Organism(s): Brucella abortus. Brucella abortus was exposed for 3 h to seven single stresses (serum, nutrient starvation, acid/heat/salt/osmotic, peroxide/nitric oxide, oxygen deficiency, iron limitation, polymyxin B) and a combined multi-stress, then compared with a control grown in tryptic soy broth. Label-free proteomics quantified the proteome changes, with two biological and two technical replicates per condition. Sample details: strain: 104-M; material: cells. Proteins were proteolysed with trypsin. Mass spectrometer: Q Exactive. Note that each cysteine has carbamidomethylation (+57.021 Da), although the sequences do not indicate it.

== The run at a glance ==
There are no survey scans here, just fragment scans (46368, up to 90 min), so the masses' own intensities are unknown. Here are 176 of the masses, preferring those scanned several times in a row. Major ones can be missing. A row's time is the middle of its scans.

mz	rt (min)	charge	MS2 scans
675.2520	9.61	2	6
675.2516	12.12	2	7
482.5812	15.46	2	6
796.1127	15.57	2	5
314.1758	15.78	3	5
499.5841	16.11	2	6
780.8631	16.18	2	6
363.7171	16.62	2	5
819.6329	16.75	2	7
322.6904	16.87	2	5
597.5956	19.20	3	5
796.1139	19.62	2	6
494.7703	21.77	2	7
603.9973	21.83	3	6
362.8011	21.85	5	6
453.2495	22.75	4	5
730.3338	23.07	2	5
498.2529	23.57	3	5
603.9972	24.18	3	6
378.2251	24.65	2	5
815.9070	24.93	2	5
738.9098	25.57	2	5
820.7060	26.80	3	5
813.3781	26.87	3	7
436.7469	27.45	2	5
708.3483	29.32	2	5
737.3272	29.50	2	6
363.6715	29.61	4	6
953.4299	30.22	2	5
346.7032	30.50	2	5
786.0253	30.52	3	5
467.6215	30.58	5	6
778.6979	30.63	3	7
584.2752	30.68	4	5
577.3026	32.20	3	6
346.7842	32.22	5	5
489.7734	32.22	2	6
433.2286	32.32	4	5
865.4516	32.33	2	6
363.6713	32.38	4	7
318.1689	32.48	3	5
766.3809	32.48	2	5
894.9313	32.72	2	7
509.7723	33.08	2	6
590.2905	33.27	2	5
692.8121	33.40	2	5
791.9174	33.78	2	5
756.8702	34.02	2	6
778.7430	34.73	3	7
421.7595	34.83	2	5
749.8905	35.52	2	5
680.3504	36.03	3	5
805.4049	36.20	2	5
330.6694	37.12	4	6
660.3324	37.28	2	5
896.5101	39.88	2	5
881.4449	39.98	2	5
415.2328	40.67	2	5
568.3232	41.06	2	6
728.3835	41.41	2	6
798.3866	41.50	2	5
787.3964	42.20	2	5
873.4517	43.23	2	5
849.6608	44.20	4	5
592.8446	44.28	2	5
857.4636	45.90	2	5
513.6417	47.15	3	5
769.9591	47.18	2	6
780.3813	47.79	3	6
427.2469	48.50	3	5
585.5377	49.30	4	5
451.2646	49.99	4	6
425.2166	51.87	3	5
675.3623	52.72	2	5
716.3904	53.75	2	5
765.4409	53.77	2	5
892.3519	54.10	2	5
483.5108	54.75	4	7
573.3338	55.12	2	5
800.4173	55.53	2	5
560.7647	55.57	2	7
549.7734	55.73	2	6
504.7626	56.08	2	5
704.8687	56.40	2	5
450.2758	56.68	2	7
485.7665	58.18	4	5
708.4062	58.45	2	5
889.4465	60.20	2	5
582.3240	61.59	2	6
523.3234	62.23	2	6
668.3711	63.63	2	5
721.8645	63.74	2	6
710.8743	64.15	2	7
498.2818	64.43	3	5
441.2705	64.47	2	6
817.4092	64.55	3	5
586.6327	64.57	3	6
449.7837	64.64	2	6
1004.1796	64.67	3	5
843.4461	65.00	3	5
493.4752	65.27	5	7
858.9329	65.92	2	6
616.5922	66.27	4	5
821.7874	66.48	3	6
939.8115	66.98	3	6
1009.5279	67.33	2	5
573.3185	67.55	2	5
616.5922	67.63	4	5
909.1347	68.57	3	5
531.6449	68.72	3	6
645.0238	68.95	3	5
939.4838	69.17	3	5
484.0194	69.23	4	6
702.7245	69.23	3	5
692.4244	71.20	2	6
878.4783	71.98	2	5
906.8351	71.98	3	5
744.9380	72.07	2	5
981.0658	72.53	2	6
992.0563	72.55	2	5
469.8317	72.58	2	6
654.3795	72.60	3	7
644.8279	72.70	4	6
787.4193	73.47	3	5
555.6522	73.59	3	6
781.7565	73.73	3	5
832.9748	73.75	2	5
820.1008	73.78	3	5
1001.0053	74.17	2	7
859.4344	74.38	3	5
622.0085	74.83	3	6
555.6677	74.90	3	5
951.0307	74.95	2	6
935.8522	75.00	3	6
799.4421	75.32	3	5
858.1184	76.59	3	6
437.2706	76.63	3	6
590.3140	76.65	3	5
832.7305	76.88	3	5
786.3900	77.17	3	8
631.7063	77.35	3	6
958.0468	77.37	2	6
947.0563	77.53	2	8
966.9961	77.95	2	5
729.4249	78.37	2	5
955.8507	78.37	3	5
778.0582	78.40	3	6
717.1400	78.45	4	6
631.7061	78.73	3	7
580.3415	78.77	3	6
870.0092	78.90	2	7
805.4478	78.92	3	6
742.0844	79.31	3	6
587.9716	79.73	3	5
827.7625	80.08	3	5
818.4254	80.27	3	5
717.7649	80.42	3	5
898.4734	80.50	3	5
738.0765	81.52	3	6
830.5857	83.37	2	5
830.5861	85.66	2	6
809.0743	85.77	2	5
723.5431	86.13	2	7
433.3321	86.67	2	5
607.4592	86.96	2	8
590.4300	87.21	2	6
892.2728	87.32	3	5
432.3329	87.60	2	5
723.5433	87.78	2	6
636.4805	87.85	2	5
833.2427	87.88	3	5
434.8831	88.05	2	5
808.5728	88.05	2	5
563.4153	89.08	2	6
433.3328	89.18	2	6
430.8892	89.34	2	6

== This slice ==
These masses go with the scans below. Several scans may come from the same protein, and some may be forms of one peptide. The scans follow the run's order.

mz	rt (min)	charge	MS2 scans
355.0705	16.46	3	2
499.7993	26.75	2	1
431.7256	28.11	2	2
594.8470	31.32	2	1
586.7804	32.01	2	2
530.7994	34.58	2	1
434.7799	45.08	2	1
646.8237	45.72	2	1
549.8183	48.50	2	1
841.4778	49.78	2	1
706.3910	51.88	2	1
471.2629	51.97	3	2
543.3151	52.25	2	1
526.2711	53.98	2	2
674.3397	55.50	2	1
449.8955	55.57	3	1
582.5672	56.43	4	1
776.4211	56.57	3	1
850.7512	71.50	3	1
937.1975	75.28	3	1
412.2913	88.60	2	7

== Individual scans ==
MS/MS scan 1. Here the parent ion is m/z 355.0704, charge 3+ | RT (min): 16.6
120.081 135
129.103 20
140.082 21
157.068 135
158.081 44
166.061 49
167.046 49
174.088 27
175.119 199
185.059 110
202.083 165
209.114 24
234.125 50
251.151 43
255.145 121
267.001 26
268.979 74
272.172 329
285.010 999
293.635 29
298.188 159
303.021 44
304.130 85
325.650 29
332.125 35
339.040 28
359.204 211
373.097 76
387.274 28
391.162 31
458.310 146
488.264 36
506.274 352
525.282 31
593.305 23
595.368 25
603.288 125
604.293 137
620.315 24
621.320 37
Best hit: unidentified

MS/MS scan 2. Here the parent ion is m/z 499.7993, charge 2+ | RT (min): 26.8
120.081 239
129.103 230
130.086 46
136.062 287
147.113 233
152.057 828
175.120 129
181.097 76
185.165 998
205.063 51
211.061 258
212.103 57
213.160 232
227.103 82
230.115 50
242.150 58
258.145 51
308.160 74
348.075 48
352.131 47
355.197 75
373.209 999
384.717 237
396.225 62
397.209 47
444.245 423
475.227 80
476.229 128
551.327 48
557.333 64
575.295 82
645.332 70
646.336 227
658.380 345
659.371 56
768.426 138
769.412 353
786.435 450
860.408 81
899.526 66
Best hit: VIQTIAPEK
Confidence: secure
Protein: Bifunctional protein FolD (folD, Q578R0)
Interpreted peaks: y3 at 373.209, a2 at 185.165, y7 at 786.435, y4 at 444.245, y7-NH3 at 769.412, y6 at 658.380, y7-H2O++ at 384.717, y1 at 147.113, b2 at 213.160, y1-H2O at 129.103, y7-H2O at 768.426, PE internal at 227.103, y3-H2O at 355.197, y8 at 899.526, y5 at 557.333, IQ internal at 242.150, QT-H2O internal at 212.103, y2-H2O at 258.145, QT internal at 230.115, y1-NH3 at 130.086

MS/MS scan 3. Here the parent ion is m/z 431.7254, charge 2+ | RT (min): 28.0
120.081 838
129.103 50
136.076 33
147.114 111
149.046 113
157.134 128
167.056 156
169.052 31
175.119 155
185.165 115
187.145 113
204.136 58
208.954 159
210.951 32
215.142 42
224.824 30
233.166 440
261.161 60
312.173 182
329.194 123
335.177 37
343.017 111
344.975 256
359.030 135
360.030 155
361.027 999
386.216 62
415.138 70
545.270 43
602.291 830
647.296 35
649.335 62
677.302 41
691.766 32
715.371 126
Best hit: FLGDTPGR
Confidence: secure
Protein: DUF6460 domain-containing protein (BruAb1_0334, Q57F50)
Interpreted peaks: Imm-F at 120.081, y6 at 602.291, a2 at 233.166, y1 at 175.119, y7 at 715.371, y3 at 329.194, b2 at 261.161, y5 at 545.270

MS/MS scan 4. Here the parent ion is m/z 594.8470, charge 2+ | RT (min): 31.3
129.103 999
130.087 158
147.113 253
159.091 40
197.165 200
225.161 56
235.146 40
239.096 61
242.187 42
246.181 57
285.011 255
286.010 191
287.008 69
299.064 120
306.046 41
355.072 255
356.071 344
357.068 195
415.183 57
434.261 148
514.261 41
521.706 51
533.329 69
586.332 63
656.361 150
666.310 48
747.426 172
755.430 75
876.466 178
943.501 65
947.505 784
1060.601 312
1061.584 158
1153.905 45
Best hit: KLAEDVVSTVK
Confidence: secure
Protein: Bifunctional protein FolD (folD, Q578R0)
Interpreted peaks: y1-H2O at 129.103, y9 at 947.505, y1 at 147.113, y8 at 876.466, y7 at 747.426, y1-NH3 at 130.087, b6 at 656.361, y4 at 434.261, b7 at 755.430, y5 at 533.329, prec-NH3++ at 586.332, AEDV internal at 415.183, y2 at 246.181, b2-NH3 at 225.161, b2 at 242.187

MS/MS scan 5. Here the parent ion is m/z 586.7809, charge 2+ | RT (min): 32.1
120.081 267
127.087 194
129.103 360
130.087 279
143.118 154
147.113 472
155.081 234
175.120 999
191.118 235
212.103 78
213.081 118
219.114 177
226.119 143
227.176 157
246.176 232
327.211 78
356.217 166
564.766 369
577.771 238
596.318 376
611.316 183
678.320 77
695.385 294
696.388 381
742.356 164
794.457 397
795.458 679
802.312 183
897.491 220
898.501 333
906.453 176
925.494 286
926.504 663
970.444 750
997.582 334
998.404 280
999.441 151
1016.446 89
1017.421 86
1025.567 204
Best hit: none found

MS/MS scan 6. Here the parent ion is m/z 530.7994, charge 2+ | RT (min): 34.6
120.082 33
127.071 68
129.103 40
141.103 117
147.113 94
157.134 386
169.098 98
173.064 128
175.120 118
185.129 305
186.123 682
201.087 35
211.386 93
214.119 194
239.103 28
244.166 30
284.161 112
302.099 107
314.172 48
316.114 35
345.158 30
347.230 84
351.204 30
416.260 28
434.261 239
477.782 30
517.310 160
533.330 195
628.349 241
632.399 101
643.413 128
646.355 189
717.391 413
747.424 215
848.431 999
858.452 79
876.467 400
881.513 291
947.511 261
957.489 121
Against scan 4, this peptide measures about 128.10 Da lighter. The peaks in common include scan 4's y1, y4, y5, y7, y8 and y9.
Best hit: LAEDVVSTVK
Confidence: secure
Protein: Bifunctional protein FolD (folD, Q578R0)
Interpreted peaks: y8 at 876.467, a2 at 157.134, b2 at 185.129, y9 at 947.511, y4 at 434.261, y7 at 747.424, y5 at 533.330, y6 at 632.399, y1 at 147.113, y3 at 347.230, y8-H2O at 858.452, b3 at 314.172, y1-H2O at 129.103, AED internal at 316.114
Apparently also in the isolation window: NVMAETAGIR (2+, m/z 531.28): y1 at 175.120, b2 at 214.119, b3 at 345.158, y4 at 416.260, y5 at 517.310, y6 at 646.355, y7 at 717.391, y8 at 848.431

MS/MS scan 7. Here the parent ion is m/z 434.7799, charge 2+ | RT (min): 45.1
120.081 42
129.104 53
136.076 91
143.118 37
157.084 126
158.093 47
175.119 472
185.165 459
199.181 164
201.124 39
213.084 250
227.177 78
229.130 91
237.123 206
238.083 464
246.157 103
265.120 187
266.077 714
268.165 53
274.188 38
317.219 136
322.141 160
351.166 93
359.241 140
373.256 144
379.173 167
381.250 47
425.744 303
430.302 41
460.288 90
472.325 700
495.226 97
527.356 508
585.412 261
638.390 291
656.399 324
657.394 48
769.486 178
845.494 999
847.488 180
Best hit: VLEPLGIK
Confidence: probable
Protein: Sulfate transport system permease protein CysT (BruAb1_1329, Q57CH2)
Interpreted peaks: y5 at 527.356, a2 at 185.165, y6 at 656.399, y6-H2O at 638.390, y7 at 769.486, y3 at 317.219, PLG internal at 268.165, y1-H2O at 129.104, PLGI internal at 381.250, y4 at 430.302

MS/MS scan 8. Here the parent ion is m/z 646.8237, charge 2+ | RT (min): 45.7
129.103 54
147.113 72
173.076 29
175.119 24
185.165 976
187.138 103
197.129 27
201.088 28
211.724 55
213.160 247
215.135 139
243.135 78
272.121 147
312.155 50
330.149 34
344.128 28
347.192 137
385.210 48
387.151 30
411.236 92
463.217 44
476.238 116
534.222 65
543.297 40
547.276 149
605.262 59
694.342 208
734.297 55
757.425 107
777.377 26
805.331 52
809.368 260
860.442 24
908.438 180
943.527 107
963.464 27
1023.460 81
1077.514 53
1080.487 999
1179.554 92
Best hit: LVGDVDFAEAEK
Confidence: secure
Protein: Bifunctional protein FolD (folD, Q578R0)
Interpreted peaks: y10 at 1080.487, a2 at 185.165, y7 at 809.368, b2 at 213.160, y6 at 694.342, y8 at 908.438, y5 at 547.276, y3 at 347.192, y4 at 476.238, y11 at 1179.554, y9 at 1023.460, y1 at 147.113, y1-H2O at 129.103, b4 at 385.210, GDVD internal at 387.151, AE internal at 201.088

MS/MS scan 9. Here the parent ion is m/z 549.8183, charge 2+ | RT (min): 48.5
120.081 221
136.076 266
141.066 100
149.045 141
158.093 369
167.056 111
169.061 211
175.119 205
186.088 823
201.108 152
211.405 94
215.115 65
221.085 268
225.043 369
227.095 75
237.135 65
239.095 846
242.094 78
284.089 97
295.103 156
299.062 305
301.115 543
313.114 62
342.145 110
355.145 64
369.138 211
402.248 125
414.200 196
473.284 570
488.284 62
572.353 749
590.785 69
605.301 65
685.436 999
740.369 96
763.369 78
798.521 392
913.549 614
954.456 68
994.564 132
Best hit: NADILVAAVGR
Confidence: secure
Protein: Bifunctional protein FolD (folD, Q578R0)
Interpreted peaks: y7 at 685.436, b2 at 186.088, y6 at 572.353, y9 at 913.549, y5 at 473.284, b3 at 301.115, y8 at 798.521, a2 at 158.093, b2-NH3 at 169.061, y1 at 175.119, b4 at 414.200, y4 at 402.248, b3-NH3 at 284.089, y2-NH3 at 215.115

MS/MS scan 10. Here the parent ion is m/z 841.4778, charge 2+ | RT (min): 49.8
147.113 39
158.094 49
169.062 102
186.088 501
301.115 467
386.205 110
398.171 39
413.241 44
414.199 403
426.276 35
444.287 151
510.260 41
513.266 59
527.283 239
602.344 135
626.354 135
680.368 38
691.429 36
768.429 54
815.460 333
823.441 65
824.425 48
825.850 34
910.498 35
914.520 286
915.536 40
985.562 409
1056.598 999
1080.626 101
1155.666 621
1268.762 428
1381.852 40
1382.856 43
Relative to scan 9, this peptide measures about 583.32 Da heavier. Shared peaks include scan 9's b2, b3 and b4. Moved by the same mass: that scan's y4 to 985.562 (y9 here), y5 to 1056.598 (y10 here), y6 to 1155.666 (y11 here), y7 to 1268.762 (y12 here), y8 to 1381.852 (y13 here).
Best hit: NADILVAAVGRPQMVK
Confidence: secure
Protein: Bifunctional protein FolD (folD, Q578R0)
Interpreted peaks: y10 at 1056.598, y11 at 1155.666, b2 at 186.088, b3 at 301.115, y12 at 1268.762, y9 at 985.562, b4 at 414.199, y7 at 815.460, y8 at 914.520, b5 at 527.283, y5 at 602.344, b6 at 626.354, a4 at 386.205, b2-NH3 at 169.062, b11 at 1080.626, b8 at 768.429, a2 at 158.094, ADIL internal at 413.241, y13 M+1 at 1382.856, b5-NH3 at 510.260, y13 at 1381.852, y1 at 147.113, b7-NH3 at 680.368, y13++ at 691.429

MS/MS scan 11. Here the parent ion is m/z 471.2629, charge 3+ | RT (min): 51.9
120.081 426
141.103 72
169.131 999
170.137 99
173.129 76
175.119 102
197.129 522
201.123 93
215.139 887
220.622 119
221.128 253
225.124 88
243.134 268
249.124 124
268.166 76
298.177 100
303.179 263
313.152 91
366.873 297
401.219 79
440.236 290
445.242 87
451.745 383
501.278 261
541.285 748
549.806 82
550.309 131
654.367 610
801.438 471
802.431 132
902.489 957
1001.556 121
Best hit: ELAPVTFITHGAR
Confidence: secure
Protein: Magnesium transport protein CorA (BruAb1_0581, Q57EH4)
Interpreted peaks: y8 at 902.489, a2 at 215.139, y5 at 541.285, y6 at 654.367, PV internal at 197.129, y7 at 801.438, Imm-F at 120.081, y8++ at 451.745, y10+++ at 366.873, y4 at 440.236, b2 at 243.134, y3 at 303.179, y9++ at 501.278, TF-CO internal at 221.128, TF internal at 249.124, y9 at 1001.556, y4++ at 220.622, y1 at 175.119, PVT internal at 298.177, VT internal at 201.123, b2-H2O at 225.124, PVTF internal at 445.242, y10++ at 549.806, y7++ at 401.219, VT-CO internal at 173.129, APV internal at 268.166

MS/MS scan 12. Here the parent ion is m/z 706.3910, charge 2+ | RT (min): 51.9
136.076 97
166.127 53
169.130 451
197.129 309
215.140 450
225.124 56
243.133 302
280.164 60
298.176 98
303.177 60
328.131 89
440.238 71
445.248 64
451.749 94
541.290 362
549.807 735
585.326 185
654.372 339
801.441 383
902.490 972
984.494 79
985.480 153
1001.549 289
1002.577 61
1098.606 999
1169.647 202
The same neutral mass as scan 11, at another charge and at about the same time. The peaks in common include scan 11's y4, y5, y6, y7, y8, y8++, y9 and y10++.
Best hit: ELAPVTFITHGAR
Confidence: secure
Protein: Magnesium transport protein CorA (BruAb1_0581, Q57EH4)
Interpreted peaks: y10 at 1098.606, y8 at 902.490, y10++ at 549.807, a2 at 215.140, y7 at 801.441, y5 at 541.290, y6 at 654.372, PV internal at 197.129, b2 at 243.133, y9 at 1001.549, y11 at 1169.647, y11++ at 585.326, PVT internal at 298.176, y8++ at 451.749, y4 at 440.238, PVTF internal at 445.248, PVT-H2O internal at 280.164, y3 at 303.177, b2-H2O at 225.124

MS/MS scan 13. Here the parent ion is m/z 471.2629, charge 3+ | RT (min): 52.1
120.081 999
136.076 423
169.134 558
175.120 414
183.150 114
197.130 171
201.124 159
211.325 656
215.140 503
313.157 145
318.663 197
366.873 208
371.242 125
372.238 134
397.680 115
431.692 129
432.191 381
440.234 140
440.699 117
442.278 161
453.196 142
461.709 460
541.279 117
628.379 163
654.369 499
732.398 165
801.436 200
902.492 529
The same precursor as scan 11 and at about the same time. Shared peaks include scan 11's y1, y4, y5, y6, y7, y8 and y10+++.
Best hit: ELAPVTFITHGAR
Confidence: secure
Protein: Magnesium transport protein CorA (BruAb1_0581, Q57EH4)
Interpreted peaks: Imm-F at 120.081, PV-CO internal at 169.134, y8 at 902.492, a2 at 215.140, y6 at 654.369, y1 at 175.120, y10+++ at 366.873, y7 at 801.436, PV internal at 197.130, VT internal at 201.124, y4 at 440.234, y5 at 541.279

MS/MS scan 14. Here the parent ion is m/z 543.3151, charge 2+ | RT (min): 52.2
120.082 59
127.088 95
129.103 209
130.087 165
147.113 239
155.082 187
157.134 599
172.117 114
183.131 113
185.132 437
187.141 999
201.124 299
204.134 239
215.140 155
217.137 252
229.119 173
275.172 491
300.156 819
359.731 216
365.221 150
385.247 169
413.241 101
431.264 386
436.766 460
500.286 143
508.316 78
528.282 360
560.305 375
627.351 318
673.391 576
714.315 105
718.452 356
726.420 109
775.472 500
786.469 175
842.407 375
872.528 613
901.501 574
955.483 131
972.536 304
Best hit: LADILEGVAGK
Confidence: secure
Protein: Magnesium transport protein CorA (BruAb1_0581, Q57EH4)
Interpreted peaks: b3 at 300.156, a2 at 157.134, y7 at 673.391, y9 at 901.501, y3 at 275.172, b2 at 185.132, y5 at 431.264, y6 at 560.305, y10 at 972.536, DI-CO internal at 201.124, y1 at 147.113, y2 at 204.134, y1-H2O at 129.103, y8 at 786.469, DI internal at 229.119, a4 at 385.247, y1-NH3 at 130.087, b4 at 413.241, b5-H2O at 508.316

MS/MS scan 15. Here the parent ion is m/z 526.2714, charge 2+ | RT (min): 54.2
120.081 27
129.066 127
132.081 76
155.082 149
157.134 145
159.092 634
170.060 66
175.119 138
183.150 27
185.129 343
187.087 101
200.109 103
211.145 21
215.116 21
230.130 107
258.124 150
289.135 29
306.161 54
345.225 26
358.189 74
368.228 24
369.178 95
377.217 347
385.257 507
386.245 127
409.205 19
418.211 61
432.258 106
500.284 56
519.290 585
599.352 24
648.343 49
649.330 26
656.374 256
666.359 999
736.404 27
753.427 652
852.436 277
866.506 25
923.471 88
Best hit: no reliable match
A peptide near this m/z would explain some peaks: LALPGVDPIR (2+, m/z 525.82): y1 at 175.119, b2 at 185.129, y3 at 385.257, y4 at 500.284, y5 at 599.352, y6 at 656.374, y7 at 753.427, y8 at 866.506

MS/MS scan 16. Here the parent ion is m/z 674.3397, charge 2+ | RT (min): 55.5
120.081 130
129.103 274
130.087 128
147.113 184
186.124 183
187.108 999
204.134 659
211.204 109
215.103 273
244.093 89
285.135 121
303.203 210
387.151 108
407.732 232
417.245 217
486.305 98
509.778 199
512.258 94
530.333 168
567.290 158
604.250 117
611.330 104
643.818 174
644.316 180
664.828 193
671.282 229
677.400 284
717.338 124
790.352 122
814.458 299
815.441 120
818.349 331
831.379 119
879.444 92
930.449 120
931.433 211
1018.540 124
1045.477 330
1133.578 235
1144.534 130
Best hit: DVDGFHFINVGK
Confidence: secure
Protein: Bifunctional protein FolD (folD, Q578R0)
Interpreted peaks: a2 at 187.108, y2 at 204.134, b7 at 818.349, b9 at 1045.477, y7 at 814.458, y6 at 677.400, y1-H2O at 129.103, b2 at 215.103, y10 at 1133.578, y7++ at 407.732, b6 at 671.282, y4 at 417.245, b8 at 931.433, y3 at 303.203, y9++ at 509.778, y1 at 147.113, y2-H2O at 186.124, y5 at 530.333, y10++ at 567.290, Imm-F at 120.081, b10 at 1144.534, y1-NH3 at 130.087, y9 at 1018.540, a7 at 790.352, FH internal at 285.135, b4 at 387.151

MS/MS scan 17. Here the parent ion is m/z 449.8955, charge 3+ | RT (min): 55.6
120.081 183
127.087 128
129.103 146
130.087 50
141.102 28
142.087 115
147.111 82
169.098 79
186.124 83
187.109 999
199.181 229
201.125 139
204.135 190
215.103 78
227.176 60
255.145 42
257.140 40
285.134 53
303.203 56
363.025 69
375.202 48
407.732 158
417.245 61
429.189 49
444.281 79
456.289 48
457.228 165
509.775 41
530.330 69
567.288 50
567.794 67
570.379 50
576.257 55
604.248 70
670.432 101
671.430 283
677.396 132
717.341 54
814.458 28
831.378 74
The same neutral mass as scan 16, at another charge and at about the same time. Shared peaks include scan 16's y3, y4, y5, y6, y7, y7++, y9++ and y10++.
Best hit: DVDGFHFINVGK
Confidence: secure
Protein: Bifunctional protein FolD (folD, Q578R0)
Interpreted peaks: a2 at 187.109, y2 at 204.135, Imm-F at 120.081, y7++ at 407.732, y1-H2O at 129.103, y6 at 677.396, y2-H2O at 186.124, y1 at 147.111, b2 at 215.103, y5 at 530.330, y10++ M+1 at 567.794, y4 at 417.245, y3 at 303.203, FH internal at 285.134, y10++ at 567.288, y1-NH3 at 130.087, FIN internal at 375.202, y9++ at 509.775, FH-CO internal at 257.140, y7 at 814.458

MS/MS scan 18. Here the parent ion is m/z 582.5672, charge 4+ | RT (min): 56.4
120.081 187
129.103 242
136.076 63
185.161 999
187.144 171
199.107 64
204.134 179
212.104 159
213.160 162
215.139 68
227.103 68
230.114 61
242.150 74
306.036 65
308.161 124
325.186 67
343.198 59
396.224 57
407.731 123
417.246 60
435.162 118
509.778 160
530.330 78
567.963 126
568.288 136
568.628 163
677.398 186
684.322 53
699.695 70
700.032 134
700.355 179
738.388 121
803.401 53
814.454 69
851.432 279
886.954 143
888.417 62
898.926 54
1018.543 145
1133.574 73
Compared with scan 16, this peptide measures about 979.57 Da heavier. Shared peaks include that scan's y4, y5, y6, y7, y7++, y9, y9++ and y10.
Best hit: VIQTIAPEKDVDGFHFINVGK
Confidence: secure
Protein: Bifunctional protein FolD (folD, Q578R0)
Interpreted peaks: y15++ at 851.432, y1-H2O at 129.103, Imm-F at 120.081, y6 at 677.398, y2 at 204.134, b2 at 213.160, y9++ at 509.778, y9 at 1018.543, y16++ at 886.954, y15+++ at 567.963, y7++ at 407.731, y13++ at 738.388, y5 at 530.330, y10 at 1133.574, y7 at 814.454, IQT-H2O internal at 325.186, y4 at 417.246, IQT internal at 343.198, PEKDVD internal at 684.322

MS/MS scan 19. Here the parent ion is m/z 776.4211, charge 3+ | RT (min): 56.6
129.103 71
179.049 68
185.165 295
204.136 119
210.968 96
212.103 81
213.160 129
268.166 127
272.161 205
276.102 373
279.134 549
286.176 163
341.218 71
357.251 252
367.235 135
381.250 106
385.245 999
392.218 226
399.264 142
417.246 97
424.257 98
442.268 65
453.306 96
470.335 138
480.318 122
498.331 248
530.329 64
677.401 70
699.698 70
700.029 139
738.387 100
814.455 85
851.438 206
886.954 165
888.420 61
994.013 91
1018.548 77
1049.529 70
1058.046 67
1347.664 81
Same neutral mass as scan 18, in a different charge state and at about the same time. The peaks in common include scan 18's y4, y5, y6, y7, y9, y13++, y15++ and y16++.
Best hit: VIQTIAPEKDVDGFHFINVGK
Confidence: secure
Protein: Bifunctional protein FolD (folD, Q578R0)
Interpreted peaks: a2 at 185.165, y15++ at 851.438, y16++ at 886.954, y3-NH3 at 286.176, b2 at 213.160, y2 at 204.136, y13++ at 738.387, b4-H2O at 424.257, y4 at 417.246, y18++ at 994.013, y7 at 814.455, y12 at 1347.664, y9 at 1018.548, b3 at 341.218, y1-H2O at 129.103, y6 at 677.401, y19-NH3++ at 1049.529, y19++ at 1058.046, b4 at 442.268, y5 at 530.329

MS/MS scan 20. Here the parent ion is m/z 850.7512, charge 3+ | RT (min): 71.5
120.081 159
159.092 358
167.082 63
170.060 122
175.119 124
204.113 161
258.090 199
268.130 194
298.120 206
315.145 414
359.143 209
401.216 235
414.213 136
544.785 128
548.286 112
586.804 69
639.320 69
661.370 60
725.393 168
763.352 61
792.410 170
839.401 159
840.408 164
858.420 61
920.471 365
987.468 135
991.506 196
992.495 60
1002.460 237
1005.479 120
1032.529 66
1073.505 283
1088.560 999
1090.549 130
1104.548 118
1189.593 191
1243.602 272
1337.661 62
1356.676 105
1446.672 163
Best hit: LGTGEVETAFVPCTPAGAMIMIER
Confidence: probable
Protein: Bifunctional protein FolD (folD, Q578R0)
Interpreted peaks: y10 at 1088.560, y8 at 920.471, PC internal at 258.090, y9 at 991.506, y11 at 1189.593, y6 at 792.410, b9-H2O at 840.408, y13 at 1446.672, Imm-F at 120.081, b10-H2O at 987.468, y10++ at 544.785, y1 at 175.119, b10 at 1005.479, b11 at 1104.548, y4 at 548.286, b9 at 858.420, y5 at 661.370
Apparently also in the isolation window: WQVFGGSWGSTLGLAYAETHPER (3+, m/z 850.41): b2 at 315.145, y3 at 401.216, b3 at 414.213, y5 at 639.320, y7 at 839.401, y8 at 1002.460, y9 at 1073.505, y11 at 1243.602

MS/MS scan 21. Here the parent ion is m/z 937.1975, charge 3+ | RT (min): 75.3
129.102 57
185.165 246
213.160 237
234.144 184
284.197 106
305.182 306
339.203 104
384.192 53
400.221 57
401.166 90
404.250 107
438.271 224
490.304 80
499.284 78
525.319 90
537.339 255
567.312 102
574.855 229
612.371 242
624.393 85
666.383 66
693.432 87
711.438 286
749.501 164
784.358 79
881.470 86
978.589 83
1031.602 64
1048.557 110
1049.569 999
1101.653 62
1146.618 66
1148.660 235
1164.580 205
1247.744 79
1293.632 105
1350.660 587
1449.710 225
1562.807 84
Best hit: LVAATGVVPGIAVVIVGEDPASQVYVASK
Confidence: secure
Protein: Bifunctional protein FolD (folD, Q578R0)
Interpreted peaks: y10 at 1049.569, y13 at 1350.660, y3 at 305.182, b8 at 711.438, PGIAVV internal at 537.339, a2 at 185.165, b7 at 612.371, b2 at 213.160, y14 at 1449.710, b5-H2O at 438.271, y11 at 1164.580, y2 at 234.144, y4 at 404.250, b3 at 284.197, y12 at 1293.632, PGIA internal at 339.203, y5 at 567.312, VGED internal at 401.166, b8-H2O at 693.432, y8 at 881.470, y15 at 1562.807, b11 at 978.589, y6 at 666.383, y1-H2O at 129.102

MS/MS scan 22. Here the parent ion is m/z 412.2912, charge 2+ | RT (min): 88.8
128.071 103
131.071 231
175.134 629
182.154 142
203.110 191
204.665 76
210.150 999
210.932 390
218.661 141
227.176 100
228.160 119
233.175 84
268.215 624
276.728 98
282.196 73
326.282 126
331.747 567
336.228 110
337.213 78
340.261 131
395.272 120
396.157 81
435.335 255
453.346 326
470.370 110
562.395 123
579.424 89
Best hit: none found

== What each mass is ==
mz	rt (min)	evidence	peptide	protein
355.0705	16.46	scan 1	not assigned	-
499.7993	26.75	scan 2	VIQTIAPEK	folD
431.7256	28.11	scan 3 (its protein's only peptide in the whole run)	FLGDTPGR	DUF6460 domain-containing protein (Q57F50) (rests on one peptide)
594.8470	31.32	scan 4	KLAEDVVSTVK	folD
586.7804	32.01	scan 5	not assigned	-
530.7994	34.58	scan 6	LAEDVVSTVK	folD
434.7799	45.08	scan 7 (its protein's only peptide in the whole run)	VLEPLGIK	Sulfate transport system permease protein CysT (Q57CH2) (rests on one peptide)
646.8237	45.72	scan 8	LVGDVDFAEAEK	folD
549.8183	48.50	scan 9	NADILVAAVGR	folD
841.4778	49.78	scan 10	NADILVAAVGRPQMVK	folD
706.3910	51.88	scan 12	ELAPVTFITHGAR	Magnesium transport protein CorA (Q57EH4)
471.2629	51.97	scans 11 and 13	ELAPVTFITHGAR	Magnesium transport protein CorA (Q57EH4)
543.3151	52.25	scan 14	LADILEGVAGK	Magnesium transport protein CorA (Q57EH4)
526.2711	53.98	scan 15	not assigned	-
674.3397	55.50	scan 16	DVDGFHFINVGK	folD
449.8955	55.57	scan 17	DVDGFHFINVGK	folD
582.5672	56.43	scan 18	VIQTIAPEKDVDGFHFINVGK	folD
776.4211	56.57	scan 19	VIQTIAPEKDVDGFHFINVGK	folD
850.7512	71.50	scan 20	LGTGEVETAFVPCTPAGAMIMIER	folD
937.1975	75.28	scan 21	LVAATGVVPGIAVVIVGEDPASQVYVASK	folD
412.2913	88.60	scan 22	not assigned	-

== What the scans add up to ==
- Scans 2, 4, 6, 8, 9, 10, 16, 17, 18, 19, 20 and 21: 10 peptides of Bifunctional protein FolD (folD, Q578R0). These scans cover residues 9-19, 25-53, 109-153, 204-219 and 249-260 of its 299 residues.
- Scans 11, 12, 13 and 14: 2 peptides of Magnesium transport protein CorA (BruAb1_0581, Q57EH4). These scans cover residues 89-101 and 149-159 of its 330 residues.